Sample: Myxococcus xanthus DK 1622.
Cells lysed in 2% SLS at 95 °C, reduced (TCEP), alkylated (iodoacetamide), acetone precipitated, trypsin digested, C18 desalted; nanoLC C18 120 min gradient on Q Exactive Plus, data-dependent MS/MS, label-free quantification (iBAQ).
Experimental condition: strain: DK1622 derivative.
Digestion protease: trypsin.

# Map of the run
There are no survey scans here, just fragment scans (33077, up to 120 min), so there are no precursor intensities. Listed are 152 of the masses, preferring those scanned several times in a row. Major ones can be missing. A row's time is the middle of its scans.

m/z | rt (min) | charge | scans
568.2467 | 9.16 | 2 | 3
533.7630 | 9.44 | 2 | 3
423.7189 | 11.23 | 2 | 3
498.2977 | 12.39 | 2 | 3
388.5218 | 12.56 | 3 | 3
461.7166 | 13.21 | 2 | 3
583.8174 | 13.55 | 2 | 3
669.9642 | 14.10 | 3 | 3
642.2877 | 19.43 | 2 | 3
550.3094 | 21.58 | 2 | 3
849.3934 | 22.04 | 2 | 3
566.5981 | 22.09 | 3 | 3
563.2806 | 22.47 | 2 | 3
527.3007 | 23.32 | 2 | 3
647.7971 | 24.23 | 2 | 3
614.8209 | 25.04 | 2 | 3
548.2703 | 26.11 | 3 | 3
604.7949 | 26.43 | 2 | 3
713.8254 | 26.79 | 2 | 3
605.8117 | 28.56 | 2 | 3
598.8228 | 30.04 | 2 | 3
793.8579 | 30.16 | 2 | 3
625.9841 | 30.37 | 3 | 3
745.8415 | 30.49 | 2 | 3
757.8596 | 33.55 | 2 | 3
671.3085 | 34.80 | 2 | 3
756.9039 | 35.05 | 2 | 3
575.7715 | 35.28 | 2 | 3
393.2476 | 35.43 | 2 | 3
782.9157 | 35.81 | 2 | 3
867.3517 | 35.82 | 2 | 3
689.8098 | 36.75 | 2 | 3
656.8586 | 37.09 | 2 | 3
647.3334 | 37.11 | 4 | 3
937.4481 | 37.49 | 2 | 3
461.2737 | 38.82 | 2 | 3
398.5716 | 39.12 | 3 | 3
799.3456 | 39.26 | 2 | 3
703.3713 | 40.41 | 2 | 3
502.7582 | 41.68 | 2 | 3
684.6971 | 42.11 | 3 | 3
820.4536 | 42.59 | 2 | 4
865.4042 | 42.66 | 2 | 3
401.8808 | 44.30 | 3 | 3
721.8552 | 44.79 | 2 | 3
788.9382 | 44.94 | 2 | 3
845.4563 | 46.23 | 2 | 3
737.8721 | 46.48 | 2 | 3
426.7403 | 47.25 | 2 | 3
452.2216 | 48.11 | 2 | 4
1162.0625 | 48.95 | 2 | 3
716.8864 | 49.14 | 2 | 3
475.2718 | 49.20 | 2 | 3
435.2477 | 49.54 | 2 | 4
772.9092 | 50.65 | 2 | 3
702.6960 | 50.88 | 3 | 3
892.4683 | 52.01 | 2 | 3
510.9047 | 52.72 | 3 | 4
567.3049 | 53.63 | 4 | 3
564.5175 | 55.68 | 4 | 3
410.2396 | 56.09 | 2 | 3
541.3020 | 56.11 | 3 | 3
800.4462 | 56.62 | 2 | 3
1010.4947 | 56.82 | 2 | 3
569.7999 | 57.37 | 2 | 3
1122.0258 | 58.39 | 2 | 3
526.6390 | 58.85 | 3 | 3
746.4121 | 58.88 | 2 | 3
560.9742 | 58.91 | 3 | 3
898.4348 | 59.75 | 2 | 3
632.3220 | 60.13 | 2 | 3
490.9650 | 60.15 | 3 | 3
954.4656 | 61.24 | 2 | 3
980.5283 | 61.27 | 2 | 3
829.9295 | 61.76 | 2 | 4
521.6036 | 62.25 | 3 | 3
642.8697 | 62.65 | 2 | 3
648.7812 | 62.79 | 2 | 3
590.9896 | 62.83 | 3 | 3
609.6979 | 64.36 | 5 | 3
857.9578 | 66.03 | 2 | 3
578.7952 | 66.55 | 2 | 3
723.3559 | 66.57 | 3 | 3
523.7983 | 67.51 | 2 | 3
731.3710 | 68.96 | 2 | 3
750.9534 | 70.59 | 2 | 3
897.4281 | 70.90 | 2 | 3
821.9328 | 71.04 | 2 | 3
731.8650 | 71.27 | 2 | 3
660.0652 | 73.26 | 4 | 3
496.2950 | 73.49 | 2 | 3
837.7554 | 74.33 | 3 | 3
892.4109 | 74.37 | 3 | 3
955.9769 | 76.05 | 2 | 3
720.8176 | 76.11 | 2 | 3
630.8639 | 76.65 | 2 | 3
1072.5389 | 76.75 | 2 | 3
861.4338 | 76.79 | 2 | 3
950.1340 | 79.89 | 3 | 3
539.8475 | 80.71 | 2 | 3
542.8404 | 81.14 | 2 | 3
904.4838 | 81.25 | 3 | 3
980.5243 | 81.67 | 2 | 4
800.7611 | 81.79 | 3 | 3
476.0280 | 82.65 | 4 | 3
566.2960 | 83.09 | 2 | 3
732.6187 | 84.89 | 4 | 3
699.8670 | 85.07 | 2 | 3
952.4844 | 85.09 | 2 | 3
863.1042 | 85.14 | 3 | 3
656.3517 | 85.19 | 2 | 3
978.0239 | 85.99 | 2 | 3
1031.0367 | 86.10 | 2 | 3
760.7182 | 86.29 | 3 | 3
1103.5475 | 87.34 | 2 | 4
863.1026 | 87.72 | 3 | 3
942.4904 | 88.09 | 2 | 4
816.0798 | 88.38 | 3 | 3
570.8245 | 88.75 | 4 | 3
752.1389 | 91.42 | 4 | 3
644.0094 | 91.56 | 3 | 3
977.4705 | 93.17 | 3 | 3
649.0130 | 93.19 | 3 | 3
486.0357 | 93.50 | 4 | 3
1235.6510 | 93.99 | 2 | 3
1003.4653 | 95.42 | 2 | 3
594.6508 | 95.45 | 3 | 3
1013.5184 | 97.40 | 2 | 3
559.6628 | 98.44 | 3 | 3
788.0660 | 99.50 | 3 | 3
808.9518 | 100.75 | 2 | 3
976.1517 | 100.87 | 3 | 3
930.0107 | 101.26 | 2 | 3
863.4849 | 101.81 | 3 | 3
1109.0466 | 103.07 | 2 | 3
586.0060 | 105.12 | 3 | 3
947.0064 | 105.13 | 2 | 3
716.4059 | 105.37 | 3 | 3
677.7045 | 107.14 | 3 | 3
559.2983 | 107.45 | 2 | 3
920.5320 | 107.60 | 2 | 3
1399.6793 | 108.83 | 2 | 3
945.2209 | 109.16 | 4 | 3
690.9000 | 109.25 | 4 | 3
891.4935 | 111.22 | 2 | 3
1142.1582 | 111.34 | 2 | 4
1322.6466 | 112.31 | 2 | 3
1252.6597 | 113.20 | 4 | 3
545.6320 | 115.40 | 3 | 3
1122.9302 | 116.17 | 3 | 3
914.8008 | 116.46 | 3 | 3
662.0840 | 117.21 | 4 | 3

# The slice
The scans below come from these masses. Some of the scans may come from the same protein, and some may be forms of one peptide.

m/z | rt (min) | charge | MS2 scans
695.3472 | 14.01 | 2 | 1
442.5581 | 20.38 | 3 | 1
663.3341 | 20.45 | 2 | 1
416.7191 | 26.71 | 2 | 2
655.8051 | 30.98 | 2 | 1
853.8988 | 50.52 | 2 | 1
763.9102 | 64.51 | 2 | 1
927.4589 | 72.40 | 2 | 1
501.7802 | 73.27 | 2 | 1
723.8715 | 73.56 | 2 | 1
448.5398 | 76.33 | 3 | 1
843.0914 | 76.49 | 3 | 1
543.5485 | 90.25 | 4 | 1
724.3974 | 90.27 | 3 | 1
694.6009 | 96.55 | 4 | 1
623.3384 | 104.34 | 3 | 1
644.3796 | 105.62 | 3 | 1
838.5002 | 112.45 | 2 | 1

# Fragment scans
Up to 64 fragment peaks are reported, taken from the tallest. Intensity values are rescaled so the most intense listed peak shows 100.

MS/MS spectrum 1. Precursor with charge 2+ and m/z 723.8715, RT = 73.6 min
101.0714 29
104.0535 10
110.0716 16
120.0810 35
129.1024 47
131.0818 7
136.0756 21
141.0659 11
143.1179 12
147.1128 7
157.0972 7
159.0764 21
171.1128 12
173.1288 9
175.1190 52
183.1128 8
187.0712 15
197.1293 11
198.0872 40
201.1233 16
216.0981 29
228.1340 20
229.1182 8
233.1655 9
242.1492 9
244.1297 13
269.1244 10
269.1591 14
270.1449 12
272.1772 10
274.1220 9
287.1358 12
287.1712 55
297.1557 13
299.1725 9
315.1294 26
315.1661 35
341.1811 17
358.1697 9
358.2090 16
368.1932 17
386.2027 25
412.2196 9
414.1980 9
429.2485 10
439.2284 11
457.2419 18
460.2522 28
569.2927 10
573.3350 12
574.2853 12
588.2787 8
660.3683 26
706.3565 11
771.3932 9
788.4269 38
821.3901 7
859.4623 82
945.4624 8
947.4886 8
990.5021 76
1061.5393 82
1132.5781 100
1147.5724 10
Identified fragments:
ion	m/z
y1 +R	175.1190
y4 +GLD	460.2522
y5 +L	573.3350
y6 +S	660.3683
y7 +Q	788.4269
y8 +A	859.4623
y9 +M	990.5021
y10 +A	1061.5393
y11 +A	1132.5781
b2 +AS	159.0764
b3 +G	216.0981
b4 +V	315.1661
b5 +A	386.2027
b6 +A	457.2419
b7 +M	588.2787
y7-NH3	771.3932
b2-H2O	141.0659
b3-H2O	198.0872
b4-H2O	297.1557
b5-H2O	368.1932
b6-H2O	439.2284
a2	131.0818
a4	287.1712
a5	358.2090
a6	429.2485
internal GV-CO	129.1024
internal VA-CO	143.1179
internal GV	157.0972
internal VA	171.1128
internal SL-CO	173.1288
internal SL-H2O	183.1128
internal SL	201.1233
internal GVA	228.1340
internal LD	229.1182
internal VAA	242.1492
internal SGV	244.1297
internal AQS-H2O	269.1244
internal AAM	274.1220
internal AQS	287.1358
internal GVAA	299.1725
immonium Q	101.0714
immonium M	104.0535
Leading candidate: ASGVAAMAQSLGLDR
Posterior probability: 0.99
Other contenders: -

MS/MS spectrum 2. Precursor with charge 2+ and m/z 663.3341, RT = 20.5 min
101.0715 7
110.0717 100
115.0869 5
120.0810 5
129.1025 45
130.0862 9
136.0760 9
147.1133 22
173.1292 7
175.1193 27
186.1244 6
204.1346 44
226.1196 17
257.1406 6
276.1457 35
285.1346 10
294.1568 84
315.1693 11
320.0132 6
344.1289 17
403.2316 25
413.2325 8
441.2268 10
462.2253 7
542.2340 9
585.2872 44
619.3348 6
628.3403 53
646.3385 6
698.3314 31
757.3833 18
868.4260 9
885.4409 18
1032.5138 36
Identified fragments:
ion	m/z
y1 +K	147.1133
y2 +G	204.1346
y4 +AQ	403.2316
y6 +PQ	628.3403
y7 +E	757.3833
y8 +Q	885.4409
y9 +F	1032.5138
y10^2 +H	585.2872
b3 +GVH	294.1568
b4 +F	441.2268
b6 +QE	698.3314
b8^2 +PQ	462.2253
y1-NH3	130.0862
y2-H2O	186.1244
y3-NH3	315.1693
y8-NH3	868.4260
b3-H2O	276.1457
a2	129.1025
a4	413.2325
internal PQ	226.1196
internal HF-CO	257.1406
internal HF	285.1346
internal HFQE	542.2340
immonium Q	101.0715
immonium H	110.0717
immonium F	120.0810
Leading candidate: GVHFQEPQAQGK
Posterior probability: 0.99
Other contenders: -

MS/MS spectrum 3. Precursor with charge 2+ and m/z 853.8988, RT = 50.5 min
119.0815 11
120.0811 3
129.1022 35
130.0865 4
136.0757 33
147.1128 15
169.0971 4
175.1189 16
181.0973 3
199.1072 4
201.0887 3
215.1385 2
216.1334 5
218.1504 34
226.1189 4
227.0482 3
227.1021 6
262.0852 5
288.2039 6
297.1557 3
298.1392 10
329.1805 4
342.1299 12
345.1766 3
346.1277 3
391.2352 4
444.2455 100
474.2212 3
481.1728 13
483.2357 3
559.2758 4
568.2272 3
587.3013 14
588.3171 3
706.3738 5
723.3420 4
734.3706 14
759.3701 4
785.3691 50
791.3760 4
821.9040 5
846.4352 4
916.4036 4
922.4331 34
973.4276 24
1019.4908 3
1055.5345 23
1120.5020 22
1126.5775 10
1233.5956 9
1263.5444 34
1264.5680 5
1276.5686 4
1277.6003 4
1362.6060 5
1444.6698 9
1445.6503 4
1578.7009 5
Identified fragments:
ion	m/z
y1 +K	147.1128
y2 +A	218.1504
y4 +PE	444.2455
y5 +D	559.2758
y7 +PE	785.3691
y8 +M	916.4036
y9 +G	973.4276
y10 +F	1120.5020
y11 +L	1233.5956
y12 +E	1362.6060
y14 +SE	1578.7009
b2 +KS	216.1334
b3 +E	345.1766
b4 +E	474.2212
b5 +L	587.3013
b6 +F	734.3706
b8 +GM	922.4331
b9 +P	1019.4908
b11 +ED	1263.5444
y1-H2O	129.1022
y1-NH3	130.0865
y3-H2O	329.1805
b2-NH3	199.1072
a6	706.3738
internal EA	201.0887
internal PE	227.1021
internal PEA	298.1392
internal PED	342.1299
internal PEDPE	568.2272
immonium F	120.0811
Leading candidate: KSEELFGMPEDPEAK
Posterior probability: 0.99
Other contenders: -

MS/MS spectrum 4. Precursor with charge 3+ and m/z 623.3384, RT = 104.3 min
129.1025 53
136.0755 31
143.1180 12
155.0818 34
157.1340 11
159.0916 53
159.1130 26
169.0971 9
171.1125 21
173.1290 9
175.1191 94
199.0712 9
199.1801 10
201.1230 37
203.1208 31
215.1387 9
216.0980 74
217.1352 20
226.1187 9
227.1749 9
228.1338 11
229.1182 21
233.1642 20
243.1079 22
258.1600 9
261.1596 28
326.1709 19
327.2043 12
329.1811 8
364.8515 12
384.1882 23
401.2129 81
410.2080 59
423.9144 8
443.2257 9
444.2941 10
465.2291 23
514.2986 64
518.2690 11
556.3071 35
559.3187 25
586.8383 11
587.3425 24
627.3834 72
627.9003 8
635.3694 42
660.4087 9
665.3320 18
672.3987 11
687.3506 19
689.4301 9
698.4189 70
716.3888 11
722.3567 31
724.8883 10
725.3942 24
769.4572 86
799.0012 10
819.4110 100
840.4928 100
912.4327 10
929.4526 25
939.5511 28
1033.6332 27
Identified fragments:
ion	m/z
y1 +R	175.1191
y3 +PE	401.2129
y4 +L	514.2986
y5 +I	627.3834
y6 +A	698.4189
y7 +A	769.4572
y8 +A	840.4928
b2 +SQ	216.0980
b3 +L	329.1811
b4 +N	443.2257
b5 +L	556.3071
b6 +M	687.3506
b8 +NQ	929.4526
y3-NH3	384.1882
b2-NH3	199.0712
b8-NH3	912.4327
internal IL-CO	199.1801
internal IL	227.1749
internal LN	228.1338
internal NQ	243.1079
internal AAAI	327.2043
Leading candidate: SQLNLMNQVAAAILPER
Posterior probability: 0.99
Other contenders: -
Apparently also in the isolation window: LGLPEVGLGVIPGFGGTQR [z=3] - b2 171.1125, y5 518.2690, y6 665.3320, y7 722.3567, y8 819.4110

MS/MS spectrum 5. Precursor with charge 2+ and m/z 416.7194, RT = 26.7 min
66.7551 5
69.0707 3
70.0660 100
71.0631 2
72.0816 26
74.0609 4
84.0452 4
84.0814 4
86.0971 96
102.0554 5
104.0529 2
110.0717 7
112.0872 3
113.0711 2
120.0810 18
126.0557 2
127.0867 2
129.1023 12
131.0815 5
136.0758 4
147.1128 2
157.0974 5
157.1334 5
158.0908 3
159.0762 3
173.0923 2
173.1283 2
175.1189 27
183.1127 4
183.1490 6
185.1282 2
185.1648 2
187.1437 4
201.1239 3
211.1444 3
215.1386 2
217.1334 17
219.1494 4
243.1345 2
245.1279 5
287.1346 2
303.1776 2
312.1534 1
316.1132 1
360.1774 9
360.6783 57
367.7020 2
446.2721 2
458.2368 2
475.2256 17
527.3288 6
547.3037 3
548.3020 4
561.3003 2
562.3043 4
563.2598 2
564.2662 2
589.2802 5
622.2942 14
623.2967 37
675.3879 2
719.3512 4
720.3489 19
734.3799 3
Identified fragments:
ion	m/z
y1 +R	175.1189
y3 +AG	303.1776
y5 +PF	547.3037
b2 +GV	157.0974
y1-NH3	158.0908
a2	129.1023
immonium P	70.0660
immonium V	72.0816
immonium E-H2O	84.0452
immonium E	102.0554
immonium R-NH3	112.0872
immonium F	120.0810
Leading candidate: GVEPFAGR
Posterior probability: 0.45
Other contenders: -

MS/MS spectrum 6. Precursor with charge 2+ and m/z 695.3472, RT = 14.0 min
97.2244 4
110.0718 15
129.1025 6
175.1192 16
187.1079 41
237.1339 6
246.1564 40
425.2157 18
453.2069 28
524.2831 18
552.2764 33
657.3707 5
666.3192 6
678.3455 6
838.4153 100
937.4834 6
Identified fragments:
ion	m/z
y1 +R	175.1192
y2 +A	246.1564
y8	838.4153
y9 +V	937.4834
b4	453.2069
b5 +V	552.2764
a4	425.2157
a5	524.2831
internal HV	237.1339
immonium H	110.0718
Leading candidate: LSDHVPHAATDAR
Posterior probability: 0.90
Other contenders: -

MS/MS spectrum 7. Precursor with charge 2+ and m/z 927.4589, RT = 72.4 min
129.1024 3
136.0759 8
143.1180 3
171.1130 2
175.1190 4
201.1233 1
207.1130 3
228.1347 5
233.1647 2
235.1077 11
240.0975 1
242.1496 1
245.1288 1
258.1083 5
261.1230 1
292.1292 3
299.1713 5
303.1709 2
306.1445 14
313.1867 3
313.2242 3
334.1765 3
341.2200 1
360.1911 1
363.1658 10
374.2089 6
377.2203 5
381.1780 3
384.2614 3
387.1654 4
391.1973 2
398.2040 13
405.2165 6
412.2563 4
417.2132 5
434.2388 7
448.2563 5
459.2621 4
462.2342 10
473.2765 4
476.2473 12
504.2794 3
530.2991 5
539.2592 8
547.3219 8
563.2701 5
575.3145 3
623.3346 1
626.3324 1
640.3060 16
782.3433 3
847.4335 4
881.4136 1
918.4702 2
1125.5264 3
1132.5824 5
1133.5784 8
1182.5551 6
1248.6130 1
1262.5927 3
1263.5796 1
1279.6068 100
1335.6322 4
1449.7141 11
Identified fragments:
ion	m/z
y1 +R	175.1190
y4 +NYS	539.2592
y6 +QD	782.3433
y7 +V	881.4136
y9 +PF	1125.5264
y9^2	563.2701
y10 +G	1182.5551
y11 +P	1279.6068
y11^2	640.3060
y13 +GI	1449.7141
b2 +YA	235.1077
b3 +A	306.1445
b4 +V	405.2165
b5 +G	462.2342
b6 +I	575.3145
a2	207.1130
a4	377.2203
a5	434.2388
a6	547.3219
internal AV-CO	143.1180
internal AV	171.1130
internal VQ	228.1347
internal AAV	242.1496
internal PF	245.1288
internal AAVG	299.1713
internal AVGI	341.2200
internal PGPFVQ	626.3324
immonium Y	136.0759
Leading candidate: YAAVGIPGPFVQDNYSR
Posterior probability: 0.99
Other contenders: -

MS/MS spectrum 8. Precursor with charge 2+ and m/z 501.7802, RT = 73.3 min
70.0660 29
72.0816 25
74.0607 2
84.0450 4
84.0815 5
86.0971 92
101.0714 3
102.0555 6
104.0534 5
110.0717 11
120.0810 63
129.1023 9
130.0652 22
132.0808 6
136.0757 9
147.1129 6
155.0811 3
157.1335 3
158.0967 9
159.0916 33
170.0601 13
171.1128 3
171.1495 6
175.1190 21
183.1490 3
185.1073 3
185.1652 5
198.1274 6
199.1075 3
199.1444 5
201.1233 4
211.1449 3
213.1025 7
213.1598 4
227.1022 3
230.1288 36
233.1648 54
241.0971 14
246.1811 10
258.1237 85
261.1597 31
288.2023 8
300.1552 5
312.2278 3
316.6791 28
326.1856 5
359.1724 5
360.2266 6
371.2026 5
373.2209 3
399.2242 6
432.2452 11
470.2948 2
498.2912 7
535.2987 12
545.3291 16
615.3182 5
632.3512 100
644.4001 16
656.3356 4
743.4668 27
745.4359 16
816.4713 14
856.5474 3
Identified fragments:
ion	m/z
y1 +R	175.1190
y5	535.2987
y6 +P	632.3512
y6^2	316.6791
y7 +L	745.4359
y7^2	373.2209
y8 +A	816.4713
b2 +WA	258.1237
a2	230.1288
internal PG	155.0811
internal LP-CO	183.1490
internal LP	211.1449
internal PGGF	359.1724
immonium P	70.0660
immonium V	72.0816
immonium L/I	86.0971
immonium F	120.0810
immonium W	159.0916
Leading candidate: WALPGGFVR
Posterior probability: 0.99
Other contenders: -
Apparently also in the isolation window: FLVVLGEVK [z=2] - y1 147.1129, y2 246.1811, b2 261.1597, b3 360.2266, y4 432.2452, y5 545.3291, y6 644.4001, y7 743.4668, y8 856.5474

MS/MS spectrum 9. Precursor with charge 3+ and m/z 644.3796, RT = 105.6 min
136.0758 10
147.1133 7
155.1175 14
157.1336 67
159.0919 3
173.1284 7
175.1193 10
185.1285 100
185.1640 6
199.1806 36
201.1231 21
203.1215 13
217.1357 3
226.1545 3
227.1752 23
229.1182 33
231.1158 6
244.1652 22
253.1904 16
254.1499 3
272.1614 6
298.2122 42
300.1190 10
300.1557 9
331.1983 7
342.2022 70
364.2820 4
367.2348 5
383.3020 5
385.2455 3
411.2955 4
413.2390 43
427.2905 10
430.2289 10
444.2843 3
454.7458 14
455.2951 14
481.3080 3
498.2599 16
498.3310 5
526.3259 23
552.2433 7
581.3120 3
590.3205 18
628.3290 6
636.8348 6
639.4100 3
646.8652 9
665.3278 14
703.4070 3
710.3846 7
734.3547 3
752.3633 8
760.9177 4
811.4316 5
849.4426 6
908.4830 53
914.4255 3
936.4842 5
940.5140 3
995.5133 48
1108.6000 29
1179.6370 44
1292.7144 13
Identified fragments:
ion	m/z
y1 +K	147.1133
y2 +P	244.1652
y3 +S	331.1983
y4 +L	444.2843
y6 +HE	710.3846
y7 +T	811.4316
y8 +P	908.4830
y8^2	454.7458
y9 +S	995.5133
y9^2	498.2599
y10 +L	1108.6000
y11 +A	1179.6370
y11^2	590.3205
y12 +I	1292.7144
y12^2	646.8652
y13^2 +L	703.4070
y14^2 +D	760.9177
b2 +LA	185.1285
b3 +L	298.2122
b4 +I	411.2955
b5 +D	526.3259
b6 +L	639.4100
y2-H2O	226.1545
y11-H2O^2	581.3120
a2	157.1336
a4	383.3020
a5	498.3310
internal LS-CO	173.1284
internal LI-CO	199.1806
internal LS	201.1231
internal LI	227.1752
internal ID	229.1182
internal ALS-H2O	254.1499
internal ALS	272.1614
internal LID	342.2022
internal IALS	385.2455
internal ALID	413.2390
internal PTHELS	665.3278
Leading candidate: LALIDLIALSPTHELSPK
Posterior probability: 0.99
Other contenders: -

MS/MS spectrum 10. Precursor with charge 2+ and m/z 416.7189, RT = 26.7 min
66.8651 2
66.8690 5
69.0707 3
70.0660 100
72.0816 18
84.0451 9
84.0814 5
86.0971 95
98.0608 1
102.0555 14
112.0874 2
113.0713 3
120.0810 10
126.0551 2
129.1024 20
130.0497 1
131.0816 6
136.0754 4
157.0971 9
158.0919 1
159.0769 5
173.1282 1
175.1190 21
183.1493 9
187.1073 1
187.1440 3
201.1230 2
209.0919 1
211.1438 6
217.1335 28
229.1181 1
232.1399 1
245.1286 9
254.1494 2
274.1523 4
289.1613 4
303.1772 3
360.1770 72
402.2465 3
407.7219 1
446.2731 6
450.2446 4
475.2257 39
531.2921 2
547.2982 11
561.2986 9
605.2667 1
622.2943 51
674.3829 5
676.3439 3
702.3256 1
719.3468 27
Identified fragments:
ion	m/z
y1 +R	175.1190
y2 +G	232.1399
y3 +A	303.1772
y4 +F	450.2446
y5 +P	547.2982
y5^2	274.1523
y6 +E	676.3439
b2 +GV	157.0971
y1-NH3	158.0919
a2	129.1024
immonium P	70.0660
immonium V	72.0816
immonium E-H2O	84.0451
immonium E	102.0555
immonium R-NH3	112.0874
immonium F	120.0810
Leading candidate: GVEPFAGR
Posterior probability: 0.95
Other contenders: -

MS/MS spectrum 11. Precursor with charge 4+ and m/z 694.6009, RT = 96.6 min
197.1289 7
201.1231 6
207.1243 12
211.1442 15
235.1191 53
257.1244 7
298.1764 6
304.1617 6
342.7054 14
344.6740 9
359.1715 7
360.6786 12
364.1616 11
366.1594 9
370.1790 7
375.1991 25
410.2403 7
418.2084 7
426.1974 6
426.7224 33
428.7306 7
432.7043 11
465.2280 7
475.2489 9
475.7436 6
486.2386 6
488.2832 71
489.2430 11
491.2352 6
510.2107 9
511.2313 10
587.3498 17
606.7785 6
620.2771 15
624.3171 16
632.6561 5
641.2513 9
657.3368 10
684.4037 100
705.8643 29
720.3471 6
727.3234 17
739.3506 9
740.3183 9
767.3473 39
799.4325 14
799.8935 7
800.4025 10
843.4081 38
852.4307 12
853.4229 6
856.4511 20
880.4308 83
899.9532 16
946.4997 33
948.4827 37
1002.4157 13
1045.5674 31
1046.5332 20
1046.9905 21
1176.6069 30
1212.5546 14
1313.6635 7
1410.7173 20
Identified fragments:
ion	m/z
y2 +ER	304.1617
y3 +A	375.1991
y4 +L	488.2832
y5 +V	587.3498
y6 +P	684.4037
y6^2	342.7054
y7 +D	799.4325
y8 +F	946.4997
y9 +V	1045.5674
y10 +M	1176.6069
y11 +H	1313.6635
y11^2	657.3368
y12 +P	1410.7173
y12^2	705.8643
y14^2 +GM	799.8935
y15^2 +S	843.4081
y16^2 +L	899.9532
y17^2 +P	948.4827
y17^3	632.6561
b3 +AGQ	257.1244
b5 +PH	491.2352
b6 +E	620.2771
b7 +F	767.3473
b8 +L	880.4308
b9^2 +P	489.2430
a7	739.3506
a8	852.4307
internal PV	197.1289
internal LS	201.1231
internal PH-CO	207.1243
internal LP	211.1442
internal PH	235.1191
internal PLS	298.1764
internal PHE	364.1616
internal MPH	366.1594
internal PHMV	465.2280
internal PLSGM	486.2386
internal PHEF	511.2313
internal PHEFL	624.3171
internal PHMVFD	727.3234
y14^2+i	800.4025
Leading candidate: AGQPHEFLPLSGMPHMVFDPVLAER
Posterior probability: 0.99
Other contenders: -

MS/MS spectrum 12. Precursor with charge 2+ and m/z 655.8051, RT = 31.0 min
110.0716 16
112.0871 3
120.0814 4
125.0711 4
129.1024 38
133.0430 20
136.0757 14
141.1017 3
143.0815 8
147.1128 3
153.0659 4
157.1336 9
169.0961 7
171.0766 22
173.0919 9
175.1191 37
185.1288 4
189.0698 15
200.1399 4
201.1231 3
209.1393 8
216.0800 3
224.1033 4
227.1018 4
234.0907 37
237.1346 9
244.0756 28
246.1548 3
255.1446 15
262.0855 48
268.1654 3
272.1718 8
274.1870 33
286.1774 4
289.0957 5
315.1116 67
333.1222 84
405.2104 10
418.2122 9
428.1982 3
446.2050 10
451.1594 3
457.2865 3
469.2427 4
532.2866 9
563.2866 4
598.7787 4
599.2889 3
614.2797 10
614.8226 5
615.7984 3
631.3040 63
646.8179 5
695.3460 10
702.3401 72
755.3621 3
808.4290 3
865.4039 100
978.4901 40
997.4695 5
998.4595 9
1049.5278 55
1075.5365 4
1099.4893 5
Identified fragments:
ion	m/z
y1 +R	175.1191
y3 +TE	405.2104
y5 +PE	631.3040
y6 +A	702.3401
y7 +Y	865.4039
y8 +L	978.4901
y9 +A	1049.5278
b2 +C[Carbamidomethyl]T	262.0855
b3 +A	333.1222
b4 +L	446.2050
y5-NH3	614.2797
b2-H2O	244.0756
b3-H2O	315.1116
b4-H2O	428.1982
a1	133.0430
a2	234.0907
a4	418.2122
internal AP-CO	141.1017
internal AL-CO	157.1336
internal AP	169.0961
internal TA	173.0919
internal AL	185.1288
internal PE	227.1018
internal TAL-H2O	268.1654
internal TAL	286.1774
immonium R-NH3	112.0871
immonium Y	136.0757
Leading candidate: C[Carbamidomethyl]TALYAPETER
Posterior probability: 0.99
Other contenders: -

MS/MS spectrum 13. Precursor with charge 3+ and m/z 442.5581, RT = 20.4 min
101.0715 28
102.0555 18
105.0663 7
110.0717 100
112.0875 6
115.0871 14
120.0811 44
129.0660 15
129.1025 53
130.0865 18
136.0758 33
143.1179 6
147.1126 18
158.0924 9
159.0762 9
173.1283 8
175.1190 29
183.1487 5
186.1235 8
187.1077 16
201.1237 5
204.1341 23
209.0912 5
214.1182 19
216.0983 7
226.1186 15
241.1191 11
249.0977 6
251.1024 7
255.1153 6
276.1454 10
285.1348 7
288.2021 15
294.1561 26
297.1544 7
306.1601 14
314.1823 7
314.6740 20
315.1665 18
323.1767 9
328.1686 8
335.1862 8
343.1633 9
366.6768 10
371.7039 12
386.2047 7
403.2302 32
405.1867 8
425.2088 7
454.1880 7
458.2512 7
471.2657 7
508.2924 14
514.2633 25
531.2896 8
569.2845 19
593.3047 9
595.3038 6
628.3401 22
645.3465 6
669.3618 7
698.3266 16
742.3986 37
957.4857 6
Same neutral mass as scan 2, in a different charge state and at about the same time. Recurring here: that scan's b3, b6, y1, y2, y4 and y6.
Identified fragments:
ion	m/z
y1 +K	147.1126
y2 +G	204.1341
y4 +AQ	403.2302
y5 +Q	531.2896
y6 +P	628.3401
y6^2	314.6740
b3 +GVH	294.1561
b5 +FQ	569.2845
b6 +E	698.3266
y1-NH3	130.0865
y2-H2O	186.1235
y2-NH3	187.1077
y3-H2O	314.1823
y3-NH3	315.1665
y4-NH3	386.2047
y5-NH3	514.2633
y6-NH3^2	306.1601
b3-H2O	276.1454
a2	129.1025
internal PQ	226.1186
internal HF	285.1348
internal PQA	297.1544
immonium Q	101.0715
immonium E	102.0555
immonium H	110.0717
immonium F	120.0811
Leading candidate: GVHFQEPQAQGK
Posterior probability: 0.99
Other contenders: -

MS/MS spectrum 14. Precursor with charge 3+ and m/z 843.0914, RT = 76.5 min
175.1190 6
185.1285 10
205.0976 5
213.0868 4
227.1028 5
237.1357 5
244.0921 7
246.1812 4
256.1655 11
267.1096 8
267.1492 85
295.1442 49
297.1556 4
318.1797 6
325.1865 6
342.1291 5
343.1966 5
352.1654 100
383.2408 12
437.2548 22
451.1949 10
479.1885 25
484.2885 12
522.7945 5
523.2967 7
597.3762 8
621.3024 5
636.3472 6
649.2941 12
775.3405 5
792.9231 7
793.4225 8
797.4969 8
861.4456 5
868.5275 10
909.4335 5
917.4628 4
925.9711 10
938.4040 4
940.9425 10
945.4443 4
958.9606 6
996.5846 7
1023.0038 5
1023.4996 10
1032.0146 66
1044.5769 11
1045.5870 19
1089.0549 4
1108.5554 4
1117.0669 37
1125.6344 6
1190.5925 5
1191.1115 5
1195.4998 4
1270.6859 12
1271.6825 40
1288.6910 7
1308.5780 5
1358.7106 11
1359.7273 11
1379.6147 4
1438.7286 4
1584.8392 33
Identified fragments:
ion	m/z
y2 +VK	246.1812
y3 +H	383.2408
y4 +T	484.2885
y5 +L	597.3762
y8 +ASL	868.5275
y9 +Q	996.5846
y10 +E	1125.6344
y11 +Y	1288.6910
y12 +A	1359.7273
y14 +PQ	1584.8392
y14^2	792.9231
y15^2 +H	861.4456
y16^2 +E	925.9711
y18^2 +PD	1032.0146
y20^2 +GL	1117.0669
y21^2 +F	1190.5925
b2 +FF	295.1442
b3 +G	352.1654
y11-H2O	1270.6859
y16-NH3^2	917.4628
y18-H2O^2	1023.0038
y18-NH3^2	1023.4996
y20-NH3^2	1108.5554
a2	267.1492
internal FG	205.0976
internal PD	213.0868
internal HV	237.1357
internal EH	267.1096
internal PQA	297.1556
internal FGL	318.1797
internal PDE	342.1291
internal PDEH	479.1885
y14^2+i	793.4225
Leading candidate: FFGLPDEHPQAYEQASLLTHVK
Posterior probability: 0.99
Other contenders: -

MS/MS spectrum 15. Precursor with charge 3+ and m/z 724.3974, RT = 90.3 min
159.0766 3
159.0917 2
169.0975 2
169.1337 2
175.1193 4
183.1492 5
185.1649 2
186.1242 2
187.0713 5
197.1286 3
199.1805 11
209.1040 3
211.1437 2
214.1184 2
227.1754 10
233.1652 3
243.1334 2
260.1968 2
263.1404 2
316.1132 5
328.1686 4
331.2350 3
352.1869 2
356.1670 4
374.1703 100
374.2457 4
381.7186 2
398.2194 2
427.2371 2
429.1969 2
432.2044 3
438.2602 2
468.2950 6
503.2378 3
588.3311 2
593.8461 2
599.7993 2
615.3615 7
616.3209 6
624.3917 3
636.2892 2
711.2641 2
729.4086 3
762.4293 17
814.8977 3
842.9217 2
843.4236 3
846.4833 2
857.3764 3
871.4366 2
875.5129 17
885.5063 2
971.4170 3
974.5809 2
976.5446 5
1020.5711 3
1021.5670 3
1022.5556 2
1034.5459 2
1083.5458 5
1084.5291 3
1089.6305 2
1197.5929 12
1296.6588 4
Identified fragments:
ion	m/z
y2 +LK	260.1968
y3 +A	331.2350
y4 +H	468.2950
y5 +F	615.3615
y6 +F	762.4293
y6^2	381.7186
y7 +L	875.5129
y7^2	438.2602
y8 +V	974.5809
y15^2	842.9217
b2 +LL	227.1754
b3 +F	374.2457
b5 +IH	624.3917
b10	1083.5458
b11 +N	1197.5929
b12 +V	1296.6588
a2	199.1805
internal FIH	398.2194
internal FFH	432.2044
internal FFHA	503.2378
y15^2+i	843.4236
Leading candidate: LLFIHGTADDNVLFFHALK
Posterior probability: 0.90
Other contenders: -

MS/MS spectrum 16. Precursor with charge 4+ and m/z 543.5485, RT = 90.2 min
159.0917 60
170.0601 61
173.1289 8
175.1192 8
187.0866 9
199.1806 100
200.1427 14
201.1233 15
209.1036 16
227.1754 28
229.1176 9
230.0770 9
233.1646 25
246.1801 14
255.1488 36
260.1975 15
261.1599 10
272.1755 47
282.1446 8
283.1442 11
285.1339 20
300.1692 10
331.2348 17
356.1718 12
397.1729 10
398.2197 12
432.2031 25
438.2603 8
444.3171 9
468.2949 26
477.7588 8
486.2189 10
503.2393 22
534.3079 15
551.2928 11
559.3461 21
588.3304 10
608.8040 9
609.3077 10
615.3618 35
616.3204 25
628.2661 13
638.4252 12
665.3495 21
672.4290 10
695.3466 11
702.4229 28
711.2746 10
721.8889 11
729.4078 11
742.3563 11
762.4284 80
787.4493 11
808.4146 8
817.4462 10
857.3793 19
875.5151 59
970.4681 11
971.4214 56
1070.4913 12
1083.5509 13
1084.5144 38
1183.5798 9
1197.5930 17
The same neutral mass as scan 15, in a different charge state and at about the same time. The peaks in common include scan 15's b11, y2, y3, y4, y5, y6, y7 and y7^2.
Identified fragments:
ion	m/z
y2 +LK	260.1975
y3 +A	331.2348
y4 +H	468.2949
y5 +F	615.3618
y6 +F	762.4284
y7 +L	875.5151
y7^2	438.2603
b2 +LL	227.1754
b10	1083.5509
b11 +N	1197.5930
a2	199.1806
internal FHA	356.1718
internal FIH	398.2197
internal FFH	432.2031
internal FFHA	503.2393
Leading candidate: LLFIHGTADDNVLFFHALK
Posterior probability: 0.99
Other contenders: -

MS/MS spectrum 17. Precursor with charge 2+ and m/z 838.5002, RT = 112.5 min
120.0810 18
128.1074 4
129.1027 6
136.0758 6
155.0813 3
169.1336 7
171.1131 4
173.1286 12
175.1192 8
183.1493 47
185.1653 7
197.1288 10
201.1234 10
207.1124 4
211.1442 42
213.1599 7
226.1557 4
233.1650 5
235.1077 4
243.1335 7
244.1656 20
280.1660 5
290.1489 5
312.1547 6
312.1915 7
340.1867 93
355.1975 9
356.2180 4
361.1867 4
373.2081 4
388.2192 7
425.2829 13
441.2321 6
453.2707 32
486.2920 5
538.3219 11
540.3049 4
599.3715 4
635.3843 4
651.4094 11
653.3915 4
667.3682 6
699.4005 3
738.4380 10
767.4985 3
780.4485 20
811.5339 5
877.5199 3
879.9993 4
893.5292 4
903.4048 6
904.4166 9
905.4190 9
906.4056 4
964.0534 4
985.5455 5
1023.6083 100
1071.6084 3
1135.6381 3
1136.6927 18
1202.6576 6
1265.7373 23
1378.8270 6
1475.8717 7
Identified fragments:
ion	m/z
y2 +PK	244.1656
y3 +E	373.2081
y4 +L	486.2920
y5 +L	599.3715
y7 +VL	811.5339
y9 +PD	1023.6083
y10 +I	1136.6927
y11 +E	1265.7373
y12 +L	1378.8270
y13 +P	1475.8717
y13^2	738.4380
b2 +VT	201.1234
b5 +PLE	540.3049
b6 +I	653.3915
y1-H2O	129.1027
y2-H2O	226.1557
y3-H2O	355.1975
y14-NH3^2	780.4485
b3-H2O	280.1660
a2	173.1286
internal PDV	312.1547
internal TPL	312.1915
internal PLE	340.1867
internal LEI	356.2180
internal TPLE	441.2321
internal PLEI	453.2707
internal PDVLL	538.3219
internal PDVLLL	651.4094
Leading candidate: VTPLEIPDVLLLEPK
Posterior probability: 0.99
Other contenders: -

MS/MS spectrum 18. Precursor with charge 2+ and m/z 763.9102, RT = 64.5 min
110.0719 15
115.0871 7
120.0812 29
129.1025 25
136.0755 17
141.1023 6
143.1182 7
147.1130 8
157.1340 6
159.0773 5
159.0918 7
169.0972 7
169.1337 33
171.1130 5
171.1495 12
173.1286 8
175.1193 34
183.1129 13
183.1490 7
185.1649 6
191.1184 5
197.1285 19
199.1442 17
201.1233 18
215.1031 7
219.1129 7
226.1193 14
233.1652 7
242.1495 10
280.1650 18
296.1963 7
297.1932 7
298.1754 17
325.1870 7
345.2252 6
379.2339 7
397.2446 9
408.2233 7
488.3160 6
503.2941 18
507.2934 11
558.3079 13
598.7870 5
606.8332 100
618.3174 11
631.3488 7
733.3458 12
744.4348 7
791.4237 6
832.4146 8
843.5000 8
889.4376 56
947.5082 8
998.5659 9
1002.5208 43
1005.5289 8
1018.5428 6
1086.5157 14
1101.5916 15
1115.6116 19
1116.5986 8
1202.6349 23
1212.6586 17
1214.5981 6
Identified fragments:
ion	m/z
y1 +R	175.1193
y5	503.2941
y6 +D	618.3174
y7 +D	733.3458
y8 +V	832.4146
y9 +G	889.4376
y10 +L	1002.5208
y11 +V	1101.5916
y12 +T	1202.6349
b3 +GAP	226.1193
b4 +V	325.1870
b5-H2O	408.2233
b6-H2O	507.2934
a4	297.1932
internal PVT-H2O	280.1650
internal PVT	298.1754
internal PVTV	397.2446
Leading candidate: GAPVTVLGVDDGLTGR
Posterior probability: 0.99
Other contenders: -

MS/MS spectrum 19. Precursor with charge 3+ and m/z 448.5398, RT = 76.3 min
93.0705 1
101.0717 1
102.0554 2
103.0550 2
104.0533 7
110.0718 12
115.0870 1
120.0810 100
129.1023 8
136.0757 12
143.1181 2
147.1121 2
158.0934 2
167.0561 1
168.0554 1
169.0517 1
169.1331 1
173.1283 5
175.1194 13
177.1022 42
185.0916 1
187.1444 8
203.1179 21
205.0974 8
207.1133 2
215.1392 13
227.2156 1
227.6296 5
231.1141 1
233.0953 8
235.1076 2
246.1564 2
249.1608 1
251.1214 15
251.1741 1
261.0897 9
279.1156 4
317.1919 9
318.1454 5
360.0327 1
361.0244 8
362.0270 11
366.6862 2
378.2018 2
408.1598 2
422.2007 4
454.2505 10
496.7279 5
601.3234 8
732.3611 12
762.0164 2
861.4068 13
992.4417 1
Identified fragments:
ion	m/z
y1 +R	175.1194
y2 +A	246.1564
y3 +A	317.1919
y4 +H	454.2505
y4^2	227.6296
y5 +F	601.3234
y6 +M	732.3611
y6^2	366.6862
y7 +E	861.4068
y8 +M	992.4417
y8^2	496.7279
b2 +GF	205.0974
y1-NH3	158.0934
y7-H2O^2	422.2007
a2	177.1022
internal ME-CO	233.0953
internal FM-CO	251.1214
internal ME	261.0897
internal FM	279.1156
internal FME	408.1598
immonium E	102.0554
immonium M	104.0533
immonium H	110.0718
immonium F	120.0810
Leading candidate: GFFMEMFHAAR
Posterior probability: 0.99
Other contenders: -

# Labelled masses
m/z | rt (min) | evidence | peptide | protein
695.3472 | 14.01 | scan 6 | LSDHVPHAATDAR | Hydrolase, NUDIX family (Q1CWB8)
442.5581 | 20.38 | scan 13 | GVHFQEPQAQGK | rfbC
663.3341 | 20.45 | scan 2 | GVHFQEPQAQGK | rfbC
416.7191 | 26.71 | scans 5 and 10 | GVEPFAGR | Hydrolase, NUDIX family (Q1CWB8)
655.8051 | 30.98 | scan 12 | C[Carbamidomethyl]TALYAPETER | rfbC
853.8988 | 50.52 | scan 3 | KSEELFGMPEDPEAK | PEGA domain-containing protein (Q1D9H2)
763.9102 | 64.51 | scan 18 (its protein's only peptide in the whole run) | GAPVTVLGVDDGLTGR | Ser/Thr protein phosphatase family protein (Q1CWY6) (rests on one peptide)
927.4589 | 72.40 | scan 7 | YAAVGIPGPFVQDNYSR | rfbC
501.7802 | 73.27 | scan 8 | WALPGGFVR | Hydrolase, NUDIX family (Q1CWB8)
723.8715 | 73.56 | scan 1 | ASGVAAMAQSLGLDR | PEGA domain-containing protein (Q1D9H2)
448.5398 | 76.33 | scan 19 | GFFMEMFHAAR | rfbC
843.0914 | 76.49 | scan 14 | FFGLPDEHPQAYEQASLLTHVK | dpp4
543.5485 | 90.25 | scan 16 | LLFIHGTADDNVLFFHALK | dpp4
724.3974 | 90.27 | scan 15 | LLFIHGTADDNVLFFHALK | dpp4
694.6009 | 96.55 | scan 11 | AGQPHEFLPLSGMPHMVFDPVLAER | dpp4
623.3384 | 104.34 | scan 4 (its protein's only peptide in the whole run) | SQLNLMNQVAAAILPER | DNA-binding protein (Q1CWW2) (rests on one peptide)
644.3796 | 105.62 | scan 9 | LALIDLIALSPTHELSPK | PEGA domain-containing protein (Q1D9H2)
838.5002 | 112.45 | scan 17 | VTPLEIPDVLLLEPK | rfbC

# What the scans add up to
- Scans 1, 3 and 9: 3 peptides of PEGA domain-containing protein (MXAN_2481, Q1D9H2). These scans cover residues 120-134, 205-222 and 336-350 of its 460 residues.
- Scans 2, 7, 12, 13, 17 and 19: 5 peptides of dTDP-4-dehydrorhamnose 3,5-epimerase (rfbC, Q1D3J5). These scans cover residues 3-17, 24-51, 59-70 and 132-142 of its 183 residues.
- Scans 6, 8 and 10: 3 peptides of Hydrolase, NUDIX family (MXAN_7192, Q1CWB8). These scans cover residues 34-50 and 102-114 of its 229 residues. Scan 5 may belong here too.
- Scans 11, 14, 15 and 16: 3 peptides of Dipeptidyl peptidase IV (dpp4, Q1DEY9). These scans cover residues 670-691, 699-717 and 725-749 of its 762 residues.